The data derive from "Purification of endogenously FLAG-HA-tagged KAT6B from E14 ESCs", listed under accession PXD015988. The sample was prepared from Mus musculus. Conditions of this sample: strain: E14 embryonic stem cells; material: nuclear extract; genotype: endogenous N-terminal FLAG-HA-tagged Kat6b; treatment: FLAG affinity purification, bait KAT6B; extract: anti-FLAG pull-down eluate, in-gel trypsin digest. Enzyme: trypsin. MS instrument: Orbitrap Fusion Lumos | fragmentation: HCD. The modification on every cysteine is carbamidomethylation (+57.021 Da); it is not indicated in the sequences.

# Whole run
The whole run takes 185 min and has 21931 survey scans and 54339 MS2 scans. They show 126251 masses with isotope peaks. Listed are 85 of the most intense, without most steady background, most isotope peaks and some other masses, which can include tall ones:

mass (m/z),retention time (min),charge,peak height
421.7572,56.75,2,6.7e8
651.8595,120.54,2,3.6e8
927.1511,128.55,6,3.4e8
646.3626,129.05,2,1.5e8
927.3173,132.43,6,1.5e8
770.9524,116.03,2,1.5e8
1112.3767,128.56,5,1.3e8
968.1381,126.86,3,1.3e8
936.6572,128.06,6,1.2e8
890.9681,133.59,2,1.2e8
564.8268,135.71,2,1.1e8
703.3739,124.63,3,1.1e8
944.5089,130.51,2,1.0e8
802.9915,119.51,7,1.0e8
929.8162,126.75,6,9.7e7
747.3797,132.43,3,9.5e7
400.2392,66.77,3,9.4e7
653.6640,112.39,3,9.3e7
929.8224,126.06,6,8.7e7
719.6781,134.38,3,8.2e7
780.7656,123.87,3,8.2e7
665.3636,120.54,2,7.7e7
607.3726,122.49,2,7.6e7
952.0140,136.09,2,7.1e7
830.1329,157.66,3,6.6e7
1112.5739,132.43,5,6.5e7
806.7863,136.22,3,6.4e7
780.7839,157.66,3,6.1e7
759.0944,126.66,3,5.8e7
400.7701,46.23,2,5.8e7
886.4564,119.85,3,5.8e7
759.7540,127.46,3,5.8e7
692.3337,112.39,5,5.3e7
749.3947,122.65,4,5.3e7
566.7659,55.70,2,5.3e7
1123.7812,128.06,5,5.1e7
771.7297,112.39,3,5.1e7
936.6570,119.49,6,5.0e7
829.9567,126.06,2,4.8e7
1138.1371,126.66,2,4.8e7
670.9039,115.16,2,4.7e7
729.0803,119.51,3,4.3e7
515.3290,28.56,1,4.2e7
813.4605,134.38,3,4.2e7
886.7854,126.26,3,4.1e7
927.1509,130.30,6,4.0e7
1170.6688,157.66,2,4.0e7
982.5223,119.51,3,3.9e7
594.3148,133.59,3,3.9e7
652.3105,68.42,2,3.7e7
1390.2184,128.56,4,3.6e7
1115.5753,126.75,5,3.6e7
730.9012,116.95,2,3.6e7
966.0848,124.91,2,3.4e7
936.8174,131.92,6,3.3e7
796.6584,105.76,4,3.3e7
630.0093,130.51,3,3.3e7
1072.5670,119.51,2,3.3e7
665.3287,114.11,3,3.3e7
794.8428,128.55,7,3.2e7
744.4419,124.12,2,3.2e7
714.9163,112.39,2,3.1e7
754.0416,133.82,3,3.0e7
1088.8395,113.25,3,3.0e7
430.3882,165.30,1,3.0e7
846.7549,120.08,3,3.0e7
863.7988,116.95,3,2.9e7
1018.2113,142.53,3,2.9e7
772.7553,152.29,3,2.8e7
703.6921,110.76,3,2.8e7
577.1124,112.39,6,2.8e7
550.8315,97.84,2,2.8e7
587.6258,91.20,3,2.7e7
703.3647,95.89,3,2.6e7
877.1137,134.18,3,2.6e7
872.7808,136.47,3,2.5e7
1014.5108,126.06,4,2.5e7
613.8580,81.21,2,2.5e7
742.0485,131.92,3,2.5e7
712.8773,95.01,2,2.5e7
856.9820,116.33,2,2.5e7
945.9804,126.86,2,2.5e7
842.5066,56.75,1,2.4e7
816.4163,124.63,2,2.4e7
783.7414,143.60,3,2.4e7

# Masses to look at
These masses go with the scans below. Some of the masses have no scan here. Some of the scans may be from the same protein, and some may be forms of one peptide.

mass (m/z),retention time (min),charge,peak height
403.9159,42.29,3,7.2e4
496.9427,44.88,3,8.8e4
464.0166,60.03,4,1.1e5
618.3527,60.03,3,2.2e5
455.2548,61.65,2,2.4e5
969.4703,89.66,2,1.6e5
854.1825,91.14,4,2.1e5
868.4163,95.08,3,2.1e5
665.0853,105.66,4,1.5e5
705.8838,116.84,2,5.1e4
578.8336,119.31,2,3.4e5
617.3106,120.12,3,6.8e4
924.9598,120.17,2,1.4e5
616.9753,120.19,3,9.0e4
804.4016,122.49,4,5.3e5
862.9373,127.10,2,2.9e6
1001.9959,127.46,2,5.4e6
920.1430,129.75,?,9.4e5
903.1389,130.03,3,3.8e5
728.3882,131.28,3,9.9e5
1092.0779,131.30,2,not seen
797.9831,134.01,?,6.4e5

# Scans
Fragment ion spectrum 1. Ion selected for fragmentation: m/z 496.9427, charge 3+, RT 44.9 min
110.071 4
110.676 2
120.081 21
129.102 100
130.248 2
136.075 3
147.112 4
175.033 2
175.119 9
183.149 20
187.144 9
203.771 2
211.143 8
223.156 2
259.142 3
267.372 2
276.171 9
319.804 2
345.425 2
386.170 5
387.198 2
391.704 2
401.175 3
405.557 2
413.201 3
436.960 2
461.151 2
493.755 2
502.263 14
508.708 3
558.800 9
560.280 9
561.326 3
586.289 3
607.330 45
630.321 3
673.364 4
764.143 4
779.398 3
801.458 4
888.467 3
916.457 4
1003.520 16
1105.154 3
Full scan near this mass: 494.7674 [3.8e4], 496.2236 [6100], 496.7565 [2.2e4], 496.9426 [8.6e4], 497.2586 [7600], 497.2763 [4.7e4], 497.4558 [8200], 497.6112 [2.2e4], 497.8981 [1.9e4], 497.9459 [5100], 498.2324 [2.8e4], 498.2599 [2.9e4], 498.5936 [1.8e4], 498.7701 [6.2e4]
ID: FKPLSDKIQQER
Conf.: 0.99
Peaks accounted for: 175.119 = y1, 560.280 = y4, 673.364 = y5, 801.458 = y6, 1003.520 = y8, 502.263 = y8++, 558.800 = y9++, 607.330 = y10++, 276.171 = b2, 259.142 = b2-NH3, 183.149 = int PL-CO, 211.143 = int PL, 386.170 = int QQE, 413.201 = int PLSD, 120.081 = immonium F

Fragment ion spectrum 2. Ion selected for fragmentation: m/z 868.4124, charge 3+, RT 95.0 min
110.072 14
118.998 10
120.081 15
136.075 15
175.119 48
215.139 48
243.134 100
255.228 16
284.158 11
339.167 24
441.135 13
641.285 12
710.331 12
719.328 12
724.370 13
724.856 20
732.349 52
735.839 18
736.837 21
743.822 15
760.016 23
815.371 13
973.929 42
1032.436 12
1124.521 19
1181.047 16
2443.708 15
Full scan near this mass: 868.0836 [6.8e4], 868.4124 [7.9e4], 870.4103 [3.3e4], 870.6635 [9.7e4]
ID: IEISTIASN(deam)YHLEVNPSDAGNSDR
Conf.: 0.50
Peaks accounted for: 175.119 = y1, 1032.436 = y10, 973.929 = y18++, 1124.521 = y21++, 1181.047 = y22++, 243.134 = b2, 215.139 = a2, 110.072 = immonium H, 136.075 = immonium Y

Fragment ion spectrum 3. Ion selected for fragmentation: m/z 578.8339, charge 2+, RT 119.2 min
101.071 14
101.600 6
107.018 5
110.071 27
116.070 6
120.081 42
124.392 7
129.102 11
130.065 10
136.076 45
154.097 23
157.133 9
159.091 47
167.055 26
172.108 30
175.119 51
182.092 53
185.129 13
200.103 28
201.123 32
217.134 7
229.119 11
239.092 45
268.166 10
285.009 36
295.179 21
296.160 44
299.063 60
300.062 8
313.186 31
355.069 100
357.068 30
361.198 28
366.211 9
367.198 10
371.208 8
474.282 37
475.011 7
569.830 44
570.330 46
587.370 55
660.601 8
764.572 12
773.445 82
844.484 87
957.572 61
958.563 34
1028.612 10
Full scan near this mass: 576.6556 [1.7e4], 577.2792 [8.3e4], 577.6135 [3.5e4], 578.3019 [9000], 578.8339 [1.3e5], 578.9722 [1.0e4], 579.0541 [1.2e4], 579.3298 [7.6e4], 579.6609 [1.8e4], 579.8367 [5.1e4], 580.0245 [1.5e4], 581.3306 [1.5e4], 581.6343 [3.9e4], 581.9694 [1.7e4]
ID: QALAWLLWR
Conf.: 0.99
Peaks accounted for: 175.119 = y1, 361.198 = y2, 474.282 = y3, 587.370 = y4, 773.445 = y5, 844.484 = y6, 957.572 = y7, 1028.612 = y8, 200.103 = b2, 313.186 = b3, 182.092 = b2-H2O, 295.179 = b3-H2O, 296.160 = b3-NH3, 366.211 = b4-H2O, 367.198 = b4-NH3, 101.071 = a1, 172.108 = a2, 569.830 = precursor-H2O++, 157.133 = int AL-CO, 185.129 = int AL, 371.208 = int LAW, 159.091 = immonium W, 570.330 = precursor-H2O++ iso1

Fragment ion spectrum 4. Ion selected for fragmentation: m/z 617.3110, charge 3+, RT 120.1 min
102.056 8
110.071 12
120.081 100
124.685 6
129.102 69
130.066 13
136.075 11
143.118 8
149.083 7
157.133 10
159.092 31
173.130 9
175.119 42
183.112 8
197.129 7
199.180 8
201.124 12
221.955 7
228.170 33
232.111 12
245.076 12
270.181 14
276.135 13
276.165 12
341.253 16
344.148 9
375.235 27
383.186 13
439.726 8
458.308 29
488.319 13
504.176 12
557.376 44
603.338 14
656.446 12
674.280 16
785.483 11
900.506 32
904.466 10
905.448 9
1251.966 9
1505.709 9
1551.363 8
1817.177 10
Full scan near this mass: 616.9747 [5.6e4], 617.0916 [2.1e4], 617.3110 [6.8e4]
ID: CVDEVAFQDEVVAVLR with an M+1 precursor
Conf.: 0.99
Peaks accounted for: 175.119 = y1, 458.308 = y4, 557.376 = y5, 656.446 = y6, 785.483 = y7, 900.506 = y8, 504.176 = b4, 674.280 = b6, 232.111 = a2, 270.181 = int VVA, 344.148 = int VDE, 102.056 = immonium E, 120.081 = immonium F

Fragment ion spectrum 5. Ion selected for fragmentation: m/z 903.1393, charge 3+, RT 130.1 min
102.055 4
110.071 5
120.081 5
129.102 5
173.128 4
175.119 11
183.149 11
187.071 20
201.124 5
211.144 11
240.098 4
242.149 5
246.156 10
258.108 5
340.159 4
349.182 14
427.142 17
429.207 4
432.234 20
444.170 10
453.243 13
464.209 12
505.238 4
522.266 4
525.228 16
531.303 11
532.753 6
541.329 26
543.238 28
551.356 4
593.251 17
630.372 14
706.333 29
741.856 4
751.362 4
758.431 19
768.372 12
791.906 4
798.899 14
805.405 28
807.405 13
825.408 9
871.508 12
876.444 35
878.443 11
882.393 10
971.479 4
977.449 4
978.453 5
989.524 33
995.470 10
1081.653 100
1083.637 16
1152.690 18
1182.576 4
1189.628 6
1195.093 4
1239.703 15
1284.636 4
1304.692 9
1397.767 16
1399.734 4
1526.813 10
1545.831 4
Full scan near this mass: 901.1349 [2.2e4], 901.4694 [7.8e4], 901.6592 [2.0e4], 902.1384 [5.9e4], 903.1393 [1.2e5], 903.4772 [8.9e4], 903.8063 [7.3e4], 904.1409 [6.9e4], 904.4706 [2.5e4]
ID: QEGEVPGANLSVEGTSAPLLQVVWAR
Conf.: 0.99
Peaks accounted for: 175.119 = y1, 246.156 = y2, 432.234 = y3, 531.303 = y4, 630.372 = y5, 758.431 = y6, 871.508 = y7, 1081.653 = y9, 541.329 = y9++, 1152.690 = y10, 1239.703 = y11, 1397.767 = y13, 1526.813 = y14, 258.108 = b2, 444.170 = b4, 543.238 = b5, 882.393 = b9, 995.470 = b10, 240.098 = b2-H2O, 427.142 = b4-NH3, 525.228 = b5-H2O, 978.453 = b10-NH3, 173.128 = int LS-CO, 183.149 = int PL-CO, 187.071 = int EG, 201.124 = int LS, 211.144 = int PL, 242.149 = int LQ, 340.159 = int PGAN, 453.243 = int PGANL, 551.356 = int PLLQV, 102.055 = immonium E

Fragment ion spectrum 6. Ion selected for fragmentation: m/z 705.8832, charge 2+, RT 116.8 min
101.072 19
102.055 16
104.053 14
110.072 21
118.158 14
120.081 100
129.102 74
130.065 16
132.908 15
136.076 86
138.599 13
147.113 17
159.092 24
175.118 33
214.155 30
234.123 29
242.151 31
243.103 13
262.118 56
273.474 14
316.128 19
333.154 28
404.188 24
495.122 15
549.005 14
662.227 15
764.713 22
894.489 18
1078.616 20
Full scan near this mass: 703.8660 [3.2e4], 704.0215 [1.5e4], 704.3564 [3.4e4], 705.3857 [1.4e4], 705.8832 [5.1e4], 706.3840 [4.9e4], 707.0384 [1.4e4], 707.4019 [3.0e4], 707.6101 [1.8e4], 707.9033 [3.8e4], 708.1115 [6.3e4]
ID: NFAALLSTGEFLK
Conf.: 0.90
Peaks accounted for: 147.113 = y1, 894.489 = y8, 1078.616 = y10, 262.118 = b2, 333.154 = b3, 404.188 = b4, 129.102 = y1-H2O, 316.128 = b3-NH3, 234.123 = a2, 102.055 = immonium E, 120.081 = immonium F

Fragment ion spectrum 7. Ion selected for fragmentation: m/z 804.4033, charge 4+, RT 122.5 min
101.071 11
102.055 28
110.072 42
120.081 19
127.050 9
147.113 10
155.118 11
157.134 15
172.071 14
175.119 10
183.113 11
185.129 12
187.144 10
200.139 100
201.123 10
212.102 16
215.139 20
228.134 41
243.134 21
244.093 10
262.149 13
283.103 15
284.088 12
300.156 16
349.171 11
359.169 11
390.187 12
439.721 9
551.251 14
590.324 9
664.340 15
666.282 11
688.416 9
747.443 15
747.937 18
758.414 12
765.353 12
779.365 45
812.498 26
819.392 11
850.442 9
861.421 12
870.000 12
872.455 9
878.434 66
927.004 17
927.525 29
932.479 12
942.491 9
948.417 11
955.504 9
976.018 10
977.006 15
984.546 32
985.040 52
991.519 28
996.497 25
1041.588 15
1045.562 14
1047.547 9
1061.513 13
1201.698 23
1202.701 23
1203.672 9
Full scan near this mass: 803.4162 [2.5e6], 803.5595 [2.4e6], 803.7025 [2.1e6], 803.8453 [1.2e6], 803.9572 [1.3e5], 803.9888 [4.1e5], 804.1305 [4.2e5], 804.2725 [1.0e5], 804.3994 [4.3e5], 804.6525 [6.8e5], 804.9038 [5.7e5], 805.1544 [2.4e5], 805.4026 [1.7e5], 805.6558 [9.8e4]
ID: NLIDEGHAATQLVNQLHDAIIENENLSDK
Conf.: 0.90
Peaks accounted for: 147.113 = y1, 349.171 = y3, 819.392 = y7, 1061.513 = y9, 996.497 = y27+++, 228.134 = b2, 779.365 = b7, 390.187 = b7++, 861.421 = y15-NH3++, 850.442 = b16-H2O++, 200.139 = a2, 300.156 = int DAI, 101.071 = immonium Q, 102.055 = immonium E, 110.072 = immonium H

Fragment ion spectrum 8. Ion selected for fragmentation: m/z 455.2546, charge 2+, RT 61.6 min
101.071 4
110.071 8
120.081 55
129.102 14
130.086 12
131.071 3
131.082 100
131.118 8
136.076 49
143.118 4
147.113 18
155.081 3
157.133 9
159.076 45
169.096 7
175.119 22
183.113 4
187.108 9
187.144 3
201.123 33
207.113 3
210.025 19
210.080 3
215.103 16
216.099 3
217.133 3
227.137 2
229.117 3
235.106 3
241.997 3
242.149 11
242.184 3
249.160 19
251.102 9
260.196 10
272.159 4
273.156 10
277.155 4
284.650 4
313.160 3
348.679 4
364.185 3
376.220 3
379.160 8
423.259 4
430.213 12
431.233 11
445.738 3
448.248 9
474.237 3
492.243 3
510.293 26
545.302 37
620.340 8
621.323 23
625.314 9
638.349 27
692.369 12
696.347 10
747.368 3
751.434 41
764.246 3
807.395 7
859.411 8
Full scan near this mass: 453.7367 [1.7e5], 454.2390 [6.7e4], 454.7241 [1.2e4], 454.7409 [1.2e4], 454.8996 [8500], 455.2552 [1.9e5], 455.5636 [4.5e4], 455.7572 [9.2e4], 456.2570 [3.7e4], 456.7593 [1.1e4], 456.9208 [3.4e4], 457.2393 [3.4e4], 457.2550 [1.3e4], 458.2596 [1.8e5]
ID: SALQSYLK
Conf.: 0.99
Peaks accounted for: 147.113 = y1, 260.196 = y2, 423.259 = y3, 510.293 = y4, 638.349 = y5, 751.434 = y6, 376.220 = y6++, 159.076 = b2, 272.159 = b3, 129.102 = y1-H2O, 130.086 = y1-NH3, 242.184 = y2-H2O, 620.340 = y5-H2O, 621.323 = y5-NH3, 131.082 = a2, 216.099 = int QS, 242.149 = int LQ, 249.160 = int YL-CO, 251.102 = int SY, 277.155 = int YL, 364.185 = int SYL, 379.160 = int QSY, 492.243 = int LQSY, 101.071 = immonium Q, 136.076 = immonium Y

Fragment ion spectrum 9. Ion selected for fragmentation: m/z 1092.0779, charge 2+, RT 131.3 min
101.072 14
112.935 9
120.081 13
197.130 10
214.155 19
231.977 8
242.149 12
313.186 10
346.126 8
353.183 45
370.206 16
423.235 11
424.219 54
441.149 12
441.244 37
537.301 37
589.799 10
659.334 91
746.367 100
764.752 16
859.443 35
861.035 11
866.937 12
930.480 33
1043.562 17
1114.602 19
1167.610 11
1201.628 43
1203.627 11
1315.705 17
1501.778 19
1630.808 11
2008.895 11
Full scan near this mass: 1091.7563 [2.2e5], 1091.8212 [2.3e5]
ID: QIQALEDALSALALSPEQGTK
Conf.: 0.99
Peaks accounted for: 659.334 = y6, 746.367 = y7, 859.443 = y8, 930.480 = y9, 1043.562 = y10, 1114.602 = y11, 1201.628 = y12, 242.149 = b2, 370.206 = b3, 441.244 = b4, 353.183 = b3-NH3, 423.235 = b4-H2O, 424.219 = b4-NH3, 537.301 = b5-NH3, 101.072 = a1, 214.155 = a2, 313.186 = int IQA

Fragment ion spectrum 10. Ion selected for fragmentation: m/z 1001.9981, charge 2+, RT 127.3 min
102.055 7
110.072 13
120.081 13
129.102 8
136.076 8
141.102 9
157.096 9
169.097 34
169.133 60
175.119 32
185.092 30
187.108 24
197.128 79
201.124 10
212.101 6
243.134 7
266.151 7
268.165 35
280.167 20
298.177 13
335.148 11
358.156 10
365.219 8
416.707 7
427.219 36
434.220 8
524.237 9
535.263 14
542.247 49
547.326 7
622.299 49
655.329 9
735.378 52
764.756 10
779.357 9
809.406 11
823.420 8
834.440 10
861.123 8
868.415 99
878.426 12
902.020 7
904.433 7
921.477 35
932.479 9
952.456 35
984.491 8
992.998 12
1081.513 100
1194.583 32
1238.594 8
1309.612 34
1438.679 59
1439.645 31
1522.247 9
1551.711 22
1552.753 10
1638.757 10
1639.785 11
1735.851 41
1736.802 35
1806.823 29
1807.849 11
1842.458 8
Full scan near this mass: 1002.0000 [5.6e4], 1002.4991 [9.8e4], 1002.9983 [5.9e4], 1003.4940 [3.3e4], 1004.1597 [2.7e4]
ID: VPAPSIEDICSVLSTVCR
Conf.: 0.99
Peaks accounted for: 175.119 = y1, 335.148 = y2, 434.220 = y3, 535.263 = y4, 622.299 = y5, 735.378 = y6, 834.440 = y7, 921.477 = y8, 1081.513 = y9, 1194.583 = y10, 1309.612 = y11, 1438.679 = y12, 1638.757 = y14, 1735.851 = y15, 868.415 = y15++, 952.456 = y17++, 197.128 = b2, 268.165 = b3, 365.219 = b4, 809.406 = b8, 547.326 = b6-H2O, 169.133 = a2, 992.998 = precursor-H2O++, 141.102 = int PA-CO, 157.096 = int PS-CO, 169.097 = int PA, 185.092 = int PS, 187.108 = int SV, 201.124 = int SI, 243.134 = int IE, 266.151 = int PAP, 280.167 = int PSI-H2O, 298.177 = int PSI, 427.219 = int PSIE, 542.247 = int PSIED, 655.329 = int PSIEDI, 102.055 = immonium E

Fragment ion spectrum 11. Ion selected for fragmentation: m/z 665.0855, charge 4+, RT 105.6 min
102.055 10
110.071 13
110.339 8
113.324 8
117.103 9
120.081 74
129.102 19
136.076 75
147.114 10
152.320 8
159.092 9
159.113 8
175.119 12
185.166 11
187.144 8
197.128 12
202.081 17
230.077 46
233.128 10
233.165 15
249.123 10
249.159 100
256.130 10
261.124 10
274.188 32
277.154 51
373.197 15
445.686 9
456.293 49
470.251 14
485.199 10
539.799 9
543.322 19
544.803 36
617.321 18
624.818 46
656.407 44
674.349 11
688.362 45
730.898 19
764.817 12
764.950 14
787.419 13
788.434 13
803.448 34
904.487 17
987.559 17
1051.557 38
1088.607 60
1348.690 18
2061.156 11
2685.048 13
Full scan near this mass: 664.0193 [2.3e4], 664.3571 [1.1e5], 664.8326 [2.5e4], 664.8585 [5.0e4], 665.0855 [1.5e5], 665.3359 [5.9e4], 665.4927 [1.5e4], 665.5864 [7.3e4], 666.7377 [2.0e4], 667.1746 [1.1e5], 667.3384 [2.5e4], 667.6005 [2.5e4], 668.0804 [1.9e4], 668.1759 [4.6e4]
ID: NDSSVFTSSGTLIVCPASLIHHWK with an M+1 precursor
Conf.: 0.90
Peaks accounted for: 147.114 = y1, 470.251 = y3, 1088.607 = y9, 544.803 = y9++, 624.818 = y10++, 674.349 = y11++, 730.898 = y12++, 230.077 = b2, 129.102 = y1-H2O, 485.199 = b5-H2O, 202.081 = a2, 256.130 = int PAS, 110.071 = immonium H, 120.081 = immonium F, 159.092 = immonium W

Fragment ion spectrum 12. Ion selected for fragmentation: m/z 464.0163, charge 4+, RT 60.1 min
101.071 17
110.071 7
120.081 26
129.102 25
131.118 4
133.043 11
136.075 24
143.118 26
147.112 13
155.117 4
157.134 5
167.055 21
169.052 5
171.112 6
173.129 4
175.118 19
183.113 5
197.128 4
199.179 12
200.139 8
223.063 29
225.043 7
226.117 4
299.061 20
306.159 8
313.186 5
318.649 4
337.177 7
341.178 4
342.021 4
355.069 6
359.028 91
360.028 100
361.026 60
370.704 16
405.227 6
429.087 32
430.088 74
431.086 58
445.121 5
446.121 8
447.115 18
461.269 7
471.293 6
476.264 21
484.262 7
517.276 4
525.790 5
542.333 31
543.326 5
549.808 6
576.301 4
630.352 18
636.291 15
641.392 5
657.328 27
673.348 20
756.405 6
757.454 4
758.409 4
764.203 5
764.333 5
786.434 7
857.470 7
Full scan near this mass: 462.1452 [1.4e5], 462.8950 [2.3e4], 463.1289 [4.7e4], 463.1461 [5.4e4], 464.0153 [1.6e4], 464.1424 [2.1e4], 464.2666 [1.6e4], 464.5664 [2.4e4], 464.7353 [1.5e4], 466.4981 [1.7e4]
ID: KGTLAAVNIQALPDKGEK
Conf.: 0.90
Peaks accounted for: 147.112 = y1, 461.269 = y4, 576.301 = y5, 673.348 = y6, 337.177 = y6++, 786.434 = y7, 857.470 = y8, 549.808 = y10++, 471.293 = b5, 542.333 = b6, 641.392 = b7, 129.102 = y1-H2O, 484.262 = y9-H2O++, 101.071 = immonium Q

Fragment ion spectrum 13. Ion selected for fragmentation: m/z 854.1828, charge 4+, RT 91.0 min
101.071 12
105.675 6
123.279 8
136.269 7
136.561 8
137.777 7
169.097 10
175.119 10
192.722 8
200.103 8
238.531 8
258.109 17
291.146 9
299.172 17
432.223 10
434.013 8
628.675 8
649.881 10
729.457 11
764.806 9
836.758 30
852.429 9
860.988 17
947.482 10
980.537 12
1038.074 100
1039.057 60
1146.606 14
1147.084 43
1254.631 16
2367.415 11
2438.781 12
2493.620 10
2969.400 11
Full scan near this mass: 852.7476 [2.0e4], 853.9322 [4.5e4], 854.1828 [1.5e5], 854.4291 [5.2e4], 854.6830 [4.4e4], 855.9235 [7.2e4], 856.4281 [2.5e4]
ID: VAQEFGSSVSQGCPAADSQRPSTVHVLSQLLR with an M+2 precursor
Conf.: 0.55
Competing matches: VAQEFGSSVSQ(deam)GCPAADSQRPSTVHVLSQLLR with an M+1 precursor, 0.05
Peaks accounted for, taking the likeliest candidate: 175.119 = y1, 729.457 = y6, 860.988 = y15++, 1038.074 = y19++, 1146.606 = y21++, 299.172 = b3, 980.537 = y18-H2O++, 258.109 = int AAD, 101.071 = immonium Q

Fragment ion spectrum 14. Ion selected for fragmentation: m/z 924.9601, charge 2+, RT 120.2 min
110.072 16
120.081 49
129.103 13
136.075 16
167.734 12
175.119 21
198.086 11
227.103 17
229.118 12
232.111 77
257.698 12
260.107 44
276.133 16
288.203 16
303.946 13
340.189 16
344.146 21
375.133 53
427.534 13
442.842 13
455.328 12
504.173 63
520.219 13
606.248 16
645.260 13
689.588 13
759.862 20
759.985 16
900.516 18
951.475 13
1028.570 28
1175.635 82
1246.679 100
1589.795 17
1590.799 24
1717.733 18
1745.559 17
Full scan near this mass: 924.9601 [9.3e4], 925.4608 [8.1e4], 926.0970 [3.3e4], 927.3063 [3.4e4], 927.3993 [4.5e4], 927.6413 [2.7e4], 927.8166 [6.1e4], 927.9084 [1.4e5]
ID: CVDEVAFQDEVVAVLR
Conf.: 0.99
Peaks accounted for: 175.119 = y1, 288.203 = y2, 900.516 = y8, 1028.570 = y9, 1175.635 = y10, 1246.679 = y11, 1589.795 = y14, 260.107 = b2, 375.133 = b3, 504.173 = b4, 232.111 = a2, 229.118 = int EV, 276.133 = int FQ, 344.146 = int VDE, 120.081 = immonium F, 1590.799 = y14 iso1

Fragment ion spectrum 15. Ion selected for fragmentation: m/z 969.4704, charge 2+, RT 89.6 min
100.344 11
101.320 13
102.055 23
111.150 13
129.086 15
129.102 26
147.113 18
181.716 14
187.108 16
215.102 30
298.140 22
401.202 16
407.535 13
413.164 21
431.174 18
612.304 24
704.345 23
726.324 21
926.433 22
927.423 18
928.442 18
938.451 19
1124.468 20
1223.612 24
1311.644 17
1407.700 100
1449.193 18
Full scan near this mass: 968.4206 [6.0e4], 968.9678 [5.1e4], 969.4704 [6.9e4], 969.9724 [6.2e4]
ID: VDVSEPSPTVSLNGTCFK with an M+1 precursor
Conf.: 0.90
Peaks accounted for: 147.113 = y1, 726.324 = y6, 926.433 = y8, 1223.612 = y11, 612.304 = y11++, 1407.700 = y13, 704.345 = y13++, 215.102 = b2, 401.202 = b4, 129.102 = y1-H2O, 187.108 = a2, 431.174 = int DVSE, 102.055 = immonium E

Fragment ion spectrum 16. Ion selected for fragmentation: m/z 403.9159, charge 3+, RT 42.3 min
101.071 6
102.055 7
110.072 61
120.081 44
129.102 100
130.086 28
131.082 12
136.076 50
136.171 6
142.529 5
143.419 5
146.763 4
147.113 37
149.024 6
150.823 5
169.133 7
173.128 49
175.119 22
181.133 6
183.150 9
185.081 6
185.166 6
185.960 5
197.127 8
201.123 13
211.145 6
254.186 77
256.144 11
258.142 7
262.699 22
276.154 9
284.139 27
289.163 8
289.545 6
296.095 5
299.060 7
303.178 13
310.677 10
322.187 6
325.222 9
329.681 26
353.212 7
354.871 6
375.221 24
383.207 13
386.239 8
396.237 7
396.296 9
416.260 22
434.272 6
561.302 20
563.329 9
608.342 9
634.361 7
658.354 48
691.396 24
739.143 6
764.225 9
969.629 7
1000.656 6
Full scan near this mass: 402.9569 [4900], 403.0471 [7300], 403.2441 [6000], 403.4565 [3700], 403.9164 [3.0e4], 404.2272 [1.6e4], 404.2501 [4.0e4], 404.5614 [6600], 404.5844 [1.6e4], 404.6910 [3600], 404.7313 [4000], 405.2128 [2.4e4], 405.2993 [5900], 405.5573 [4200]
ID: KVKPVPWVEK
Conf.: 0.99
Peaks accounted for: 147.113 = y1, 276.154 = y2, 375.221 = y3, 561.302 = y4, 658.354 = y5, 329.681 = y5++, 325.222 = b6++, 129.102 = y1-H2O, 130.086 = y1-NH3, 258.142 = y2-H2O, 211.145 = b2-NH3, 383.207 = int VPW, 102.055 = immonium E

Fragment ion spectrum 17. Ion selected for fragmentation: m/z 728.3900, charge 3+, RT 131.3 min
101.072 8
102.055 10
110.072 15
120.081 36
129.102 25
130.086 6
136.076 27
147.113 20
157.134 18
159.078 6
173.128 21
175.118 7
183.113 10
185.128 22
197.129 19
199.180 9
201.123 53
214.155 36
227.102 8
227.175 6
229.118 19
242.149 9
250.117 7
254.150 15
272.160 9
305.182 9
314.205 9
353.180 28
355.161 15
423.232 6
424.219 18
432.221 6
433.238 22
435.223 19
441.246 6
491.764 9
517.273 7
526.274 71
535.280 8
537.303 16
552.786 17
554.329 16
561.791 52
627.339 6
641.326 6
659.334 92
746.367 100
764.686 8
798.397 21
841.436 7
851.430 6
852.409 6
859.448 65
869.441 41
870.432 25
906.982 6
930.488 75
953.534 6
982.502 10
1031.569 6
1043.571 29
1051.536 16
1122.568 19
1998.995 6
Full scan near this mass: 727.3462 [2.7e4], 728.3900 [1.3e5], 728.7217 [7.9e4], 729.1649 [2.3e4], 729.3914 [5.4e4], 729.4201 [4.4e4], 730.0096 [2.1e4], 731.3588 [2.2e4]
The same neutral mass as scan 9, in a different charge state and at about the same time. Shared peaks include scan 9's b2, b4, y6, y7, y8, y9 and y10.
ID: QIQALEDALSALALSPEQGTK
Conf.: 0.99
Peaks accounted for: 147.113 = y1, 305.182 = y3, 433.238 = y4, 659.334 = y6, 746.367 = y7, 859.448 = y8, 930.488 = y9, 1043.571 = y10, 242.149 = b2, 441.246 = b4, 554.329 = b5, 798.397 = b7, 869.441 = b8, 129.102 = y1-H2O, 130.086 = y1-NH3, 641.326 = y6-H2O, 841.436 = y8-H2O, 353.180 = b3-NH3, 423.232 = b4-H2O, 424.219 = b4-NH3, 537.303 = b5-NH3, 851.430 = b8-H2O, 852.409 = b8-NH3, 1051.536 = b10-H2O, 1122.568 = b11-H2O, 101.072 = a1, 214.155 = a2, 157.134 = int AL-CO, 159.078 = int SA, 173.128 = int LS-CO, 183.113 = int LS-H2O, 185.128 = int AL, 201.123 = int LS, 227.102 = int PE, 254.150 = int ALS-H2O, 272.160 = int ALS, 355.161 = int PEQ, 102.055 = immonium E

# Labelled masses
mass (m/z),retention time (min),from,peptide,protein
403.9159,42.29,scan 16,KVKPVPWVEK,Rfc4
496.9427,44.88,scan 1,FKPLSDKIQQER,Rfc4
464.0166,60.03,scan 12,KGTLAAVNIQALPDKGEK,Ttf2
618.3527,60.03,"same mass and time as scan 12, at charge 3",KGTLAAVNIQALPDKGEK,Ttf2
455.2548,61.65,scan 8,SALQSYLK,Ttf2
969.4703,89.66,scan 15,VDVSEPSPTVSLNGTCFK with an M+1 precursor,Ttf2
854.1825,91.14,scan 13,VAQEFGSSVSQGCPAADSQRPSTVHVLSQLLR with an M+2 precursor (uncertain),"Ttf2, if the peptide is right"
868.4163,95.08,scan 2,IEISTIASN(deam)YHLEVNPSDAGNSDR (uncertain),"Rfc3, if the peptide is right"
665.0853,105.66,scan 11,NDSSVFTSSGTLIVCPASLIHHWK with an M+1 precursor,Ttf2
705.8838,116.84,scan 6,NFAALLSTGEFLK,Klhl13 (or a close relative)
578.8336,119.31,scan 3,QALAWLLWR,Ttf2
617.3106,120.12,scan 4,CVDEVAFQDEVVAVLR with an M+1 precursor,Rfc4
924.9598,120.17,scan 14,CVDEVAFQDEVVAVLR,Rfc4
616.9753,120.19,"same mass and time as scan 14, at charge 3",CVDEVAFQDEVVAVLR,Rfc4
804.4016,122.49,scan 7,NLIDEGHAATQLVNQLHDAIIENENLSDK,Rfc4
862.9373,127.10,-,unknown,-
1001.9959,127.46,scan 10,VPAPSIEDICSVLSTVCR,Rfc3
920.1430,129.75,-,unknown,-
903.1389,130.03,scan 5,QEGEVPGANLSVEGTSAPLLQVVWAR,Ttf2
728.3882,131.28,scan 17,QIQALEDALSALALSPEQGTK,Ttf2
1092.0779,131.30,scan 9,QIQALEDALSALALSPEQGTK,Ttf2
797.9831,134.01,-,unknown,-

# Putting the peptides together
- Scans 1, 4, 7, 14 and 16: 4 peptides of Replication factor C subunit 4 (Rfc4, Q99J62). These scans cover residues 34-43, 48-63, 199-210 and 295-323 of its 364 residues.
- Scans 3, 5, 8, 9, 11, 12, 15 and 17: 7 peptides of Transcription termination factor 2 (Ttf2, Q5NC05). These scans cover residues 401-418, 422-442, 552-560, 610-633, 684-709, 840-847 and 939-956 of its 1138 residues. Scan 13 may belong here too.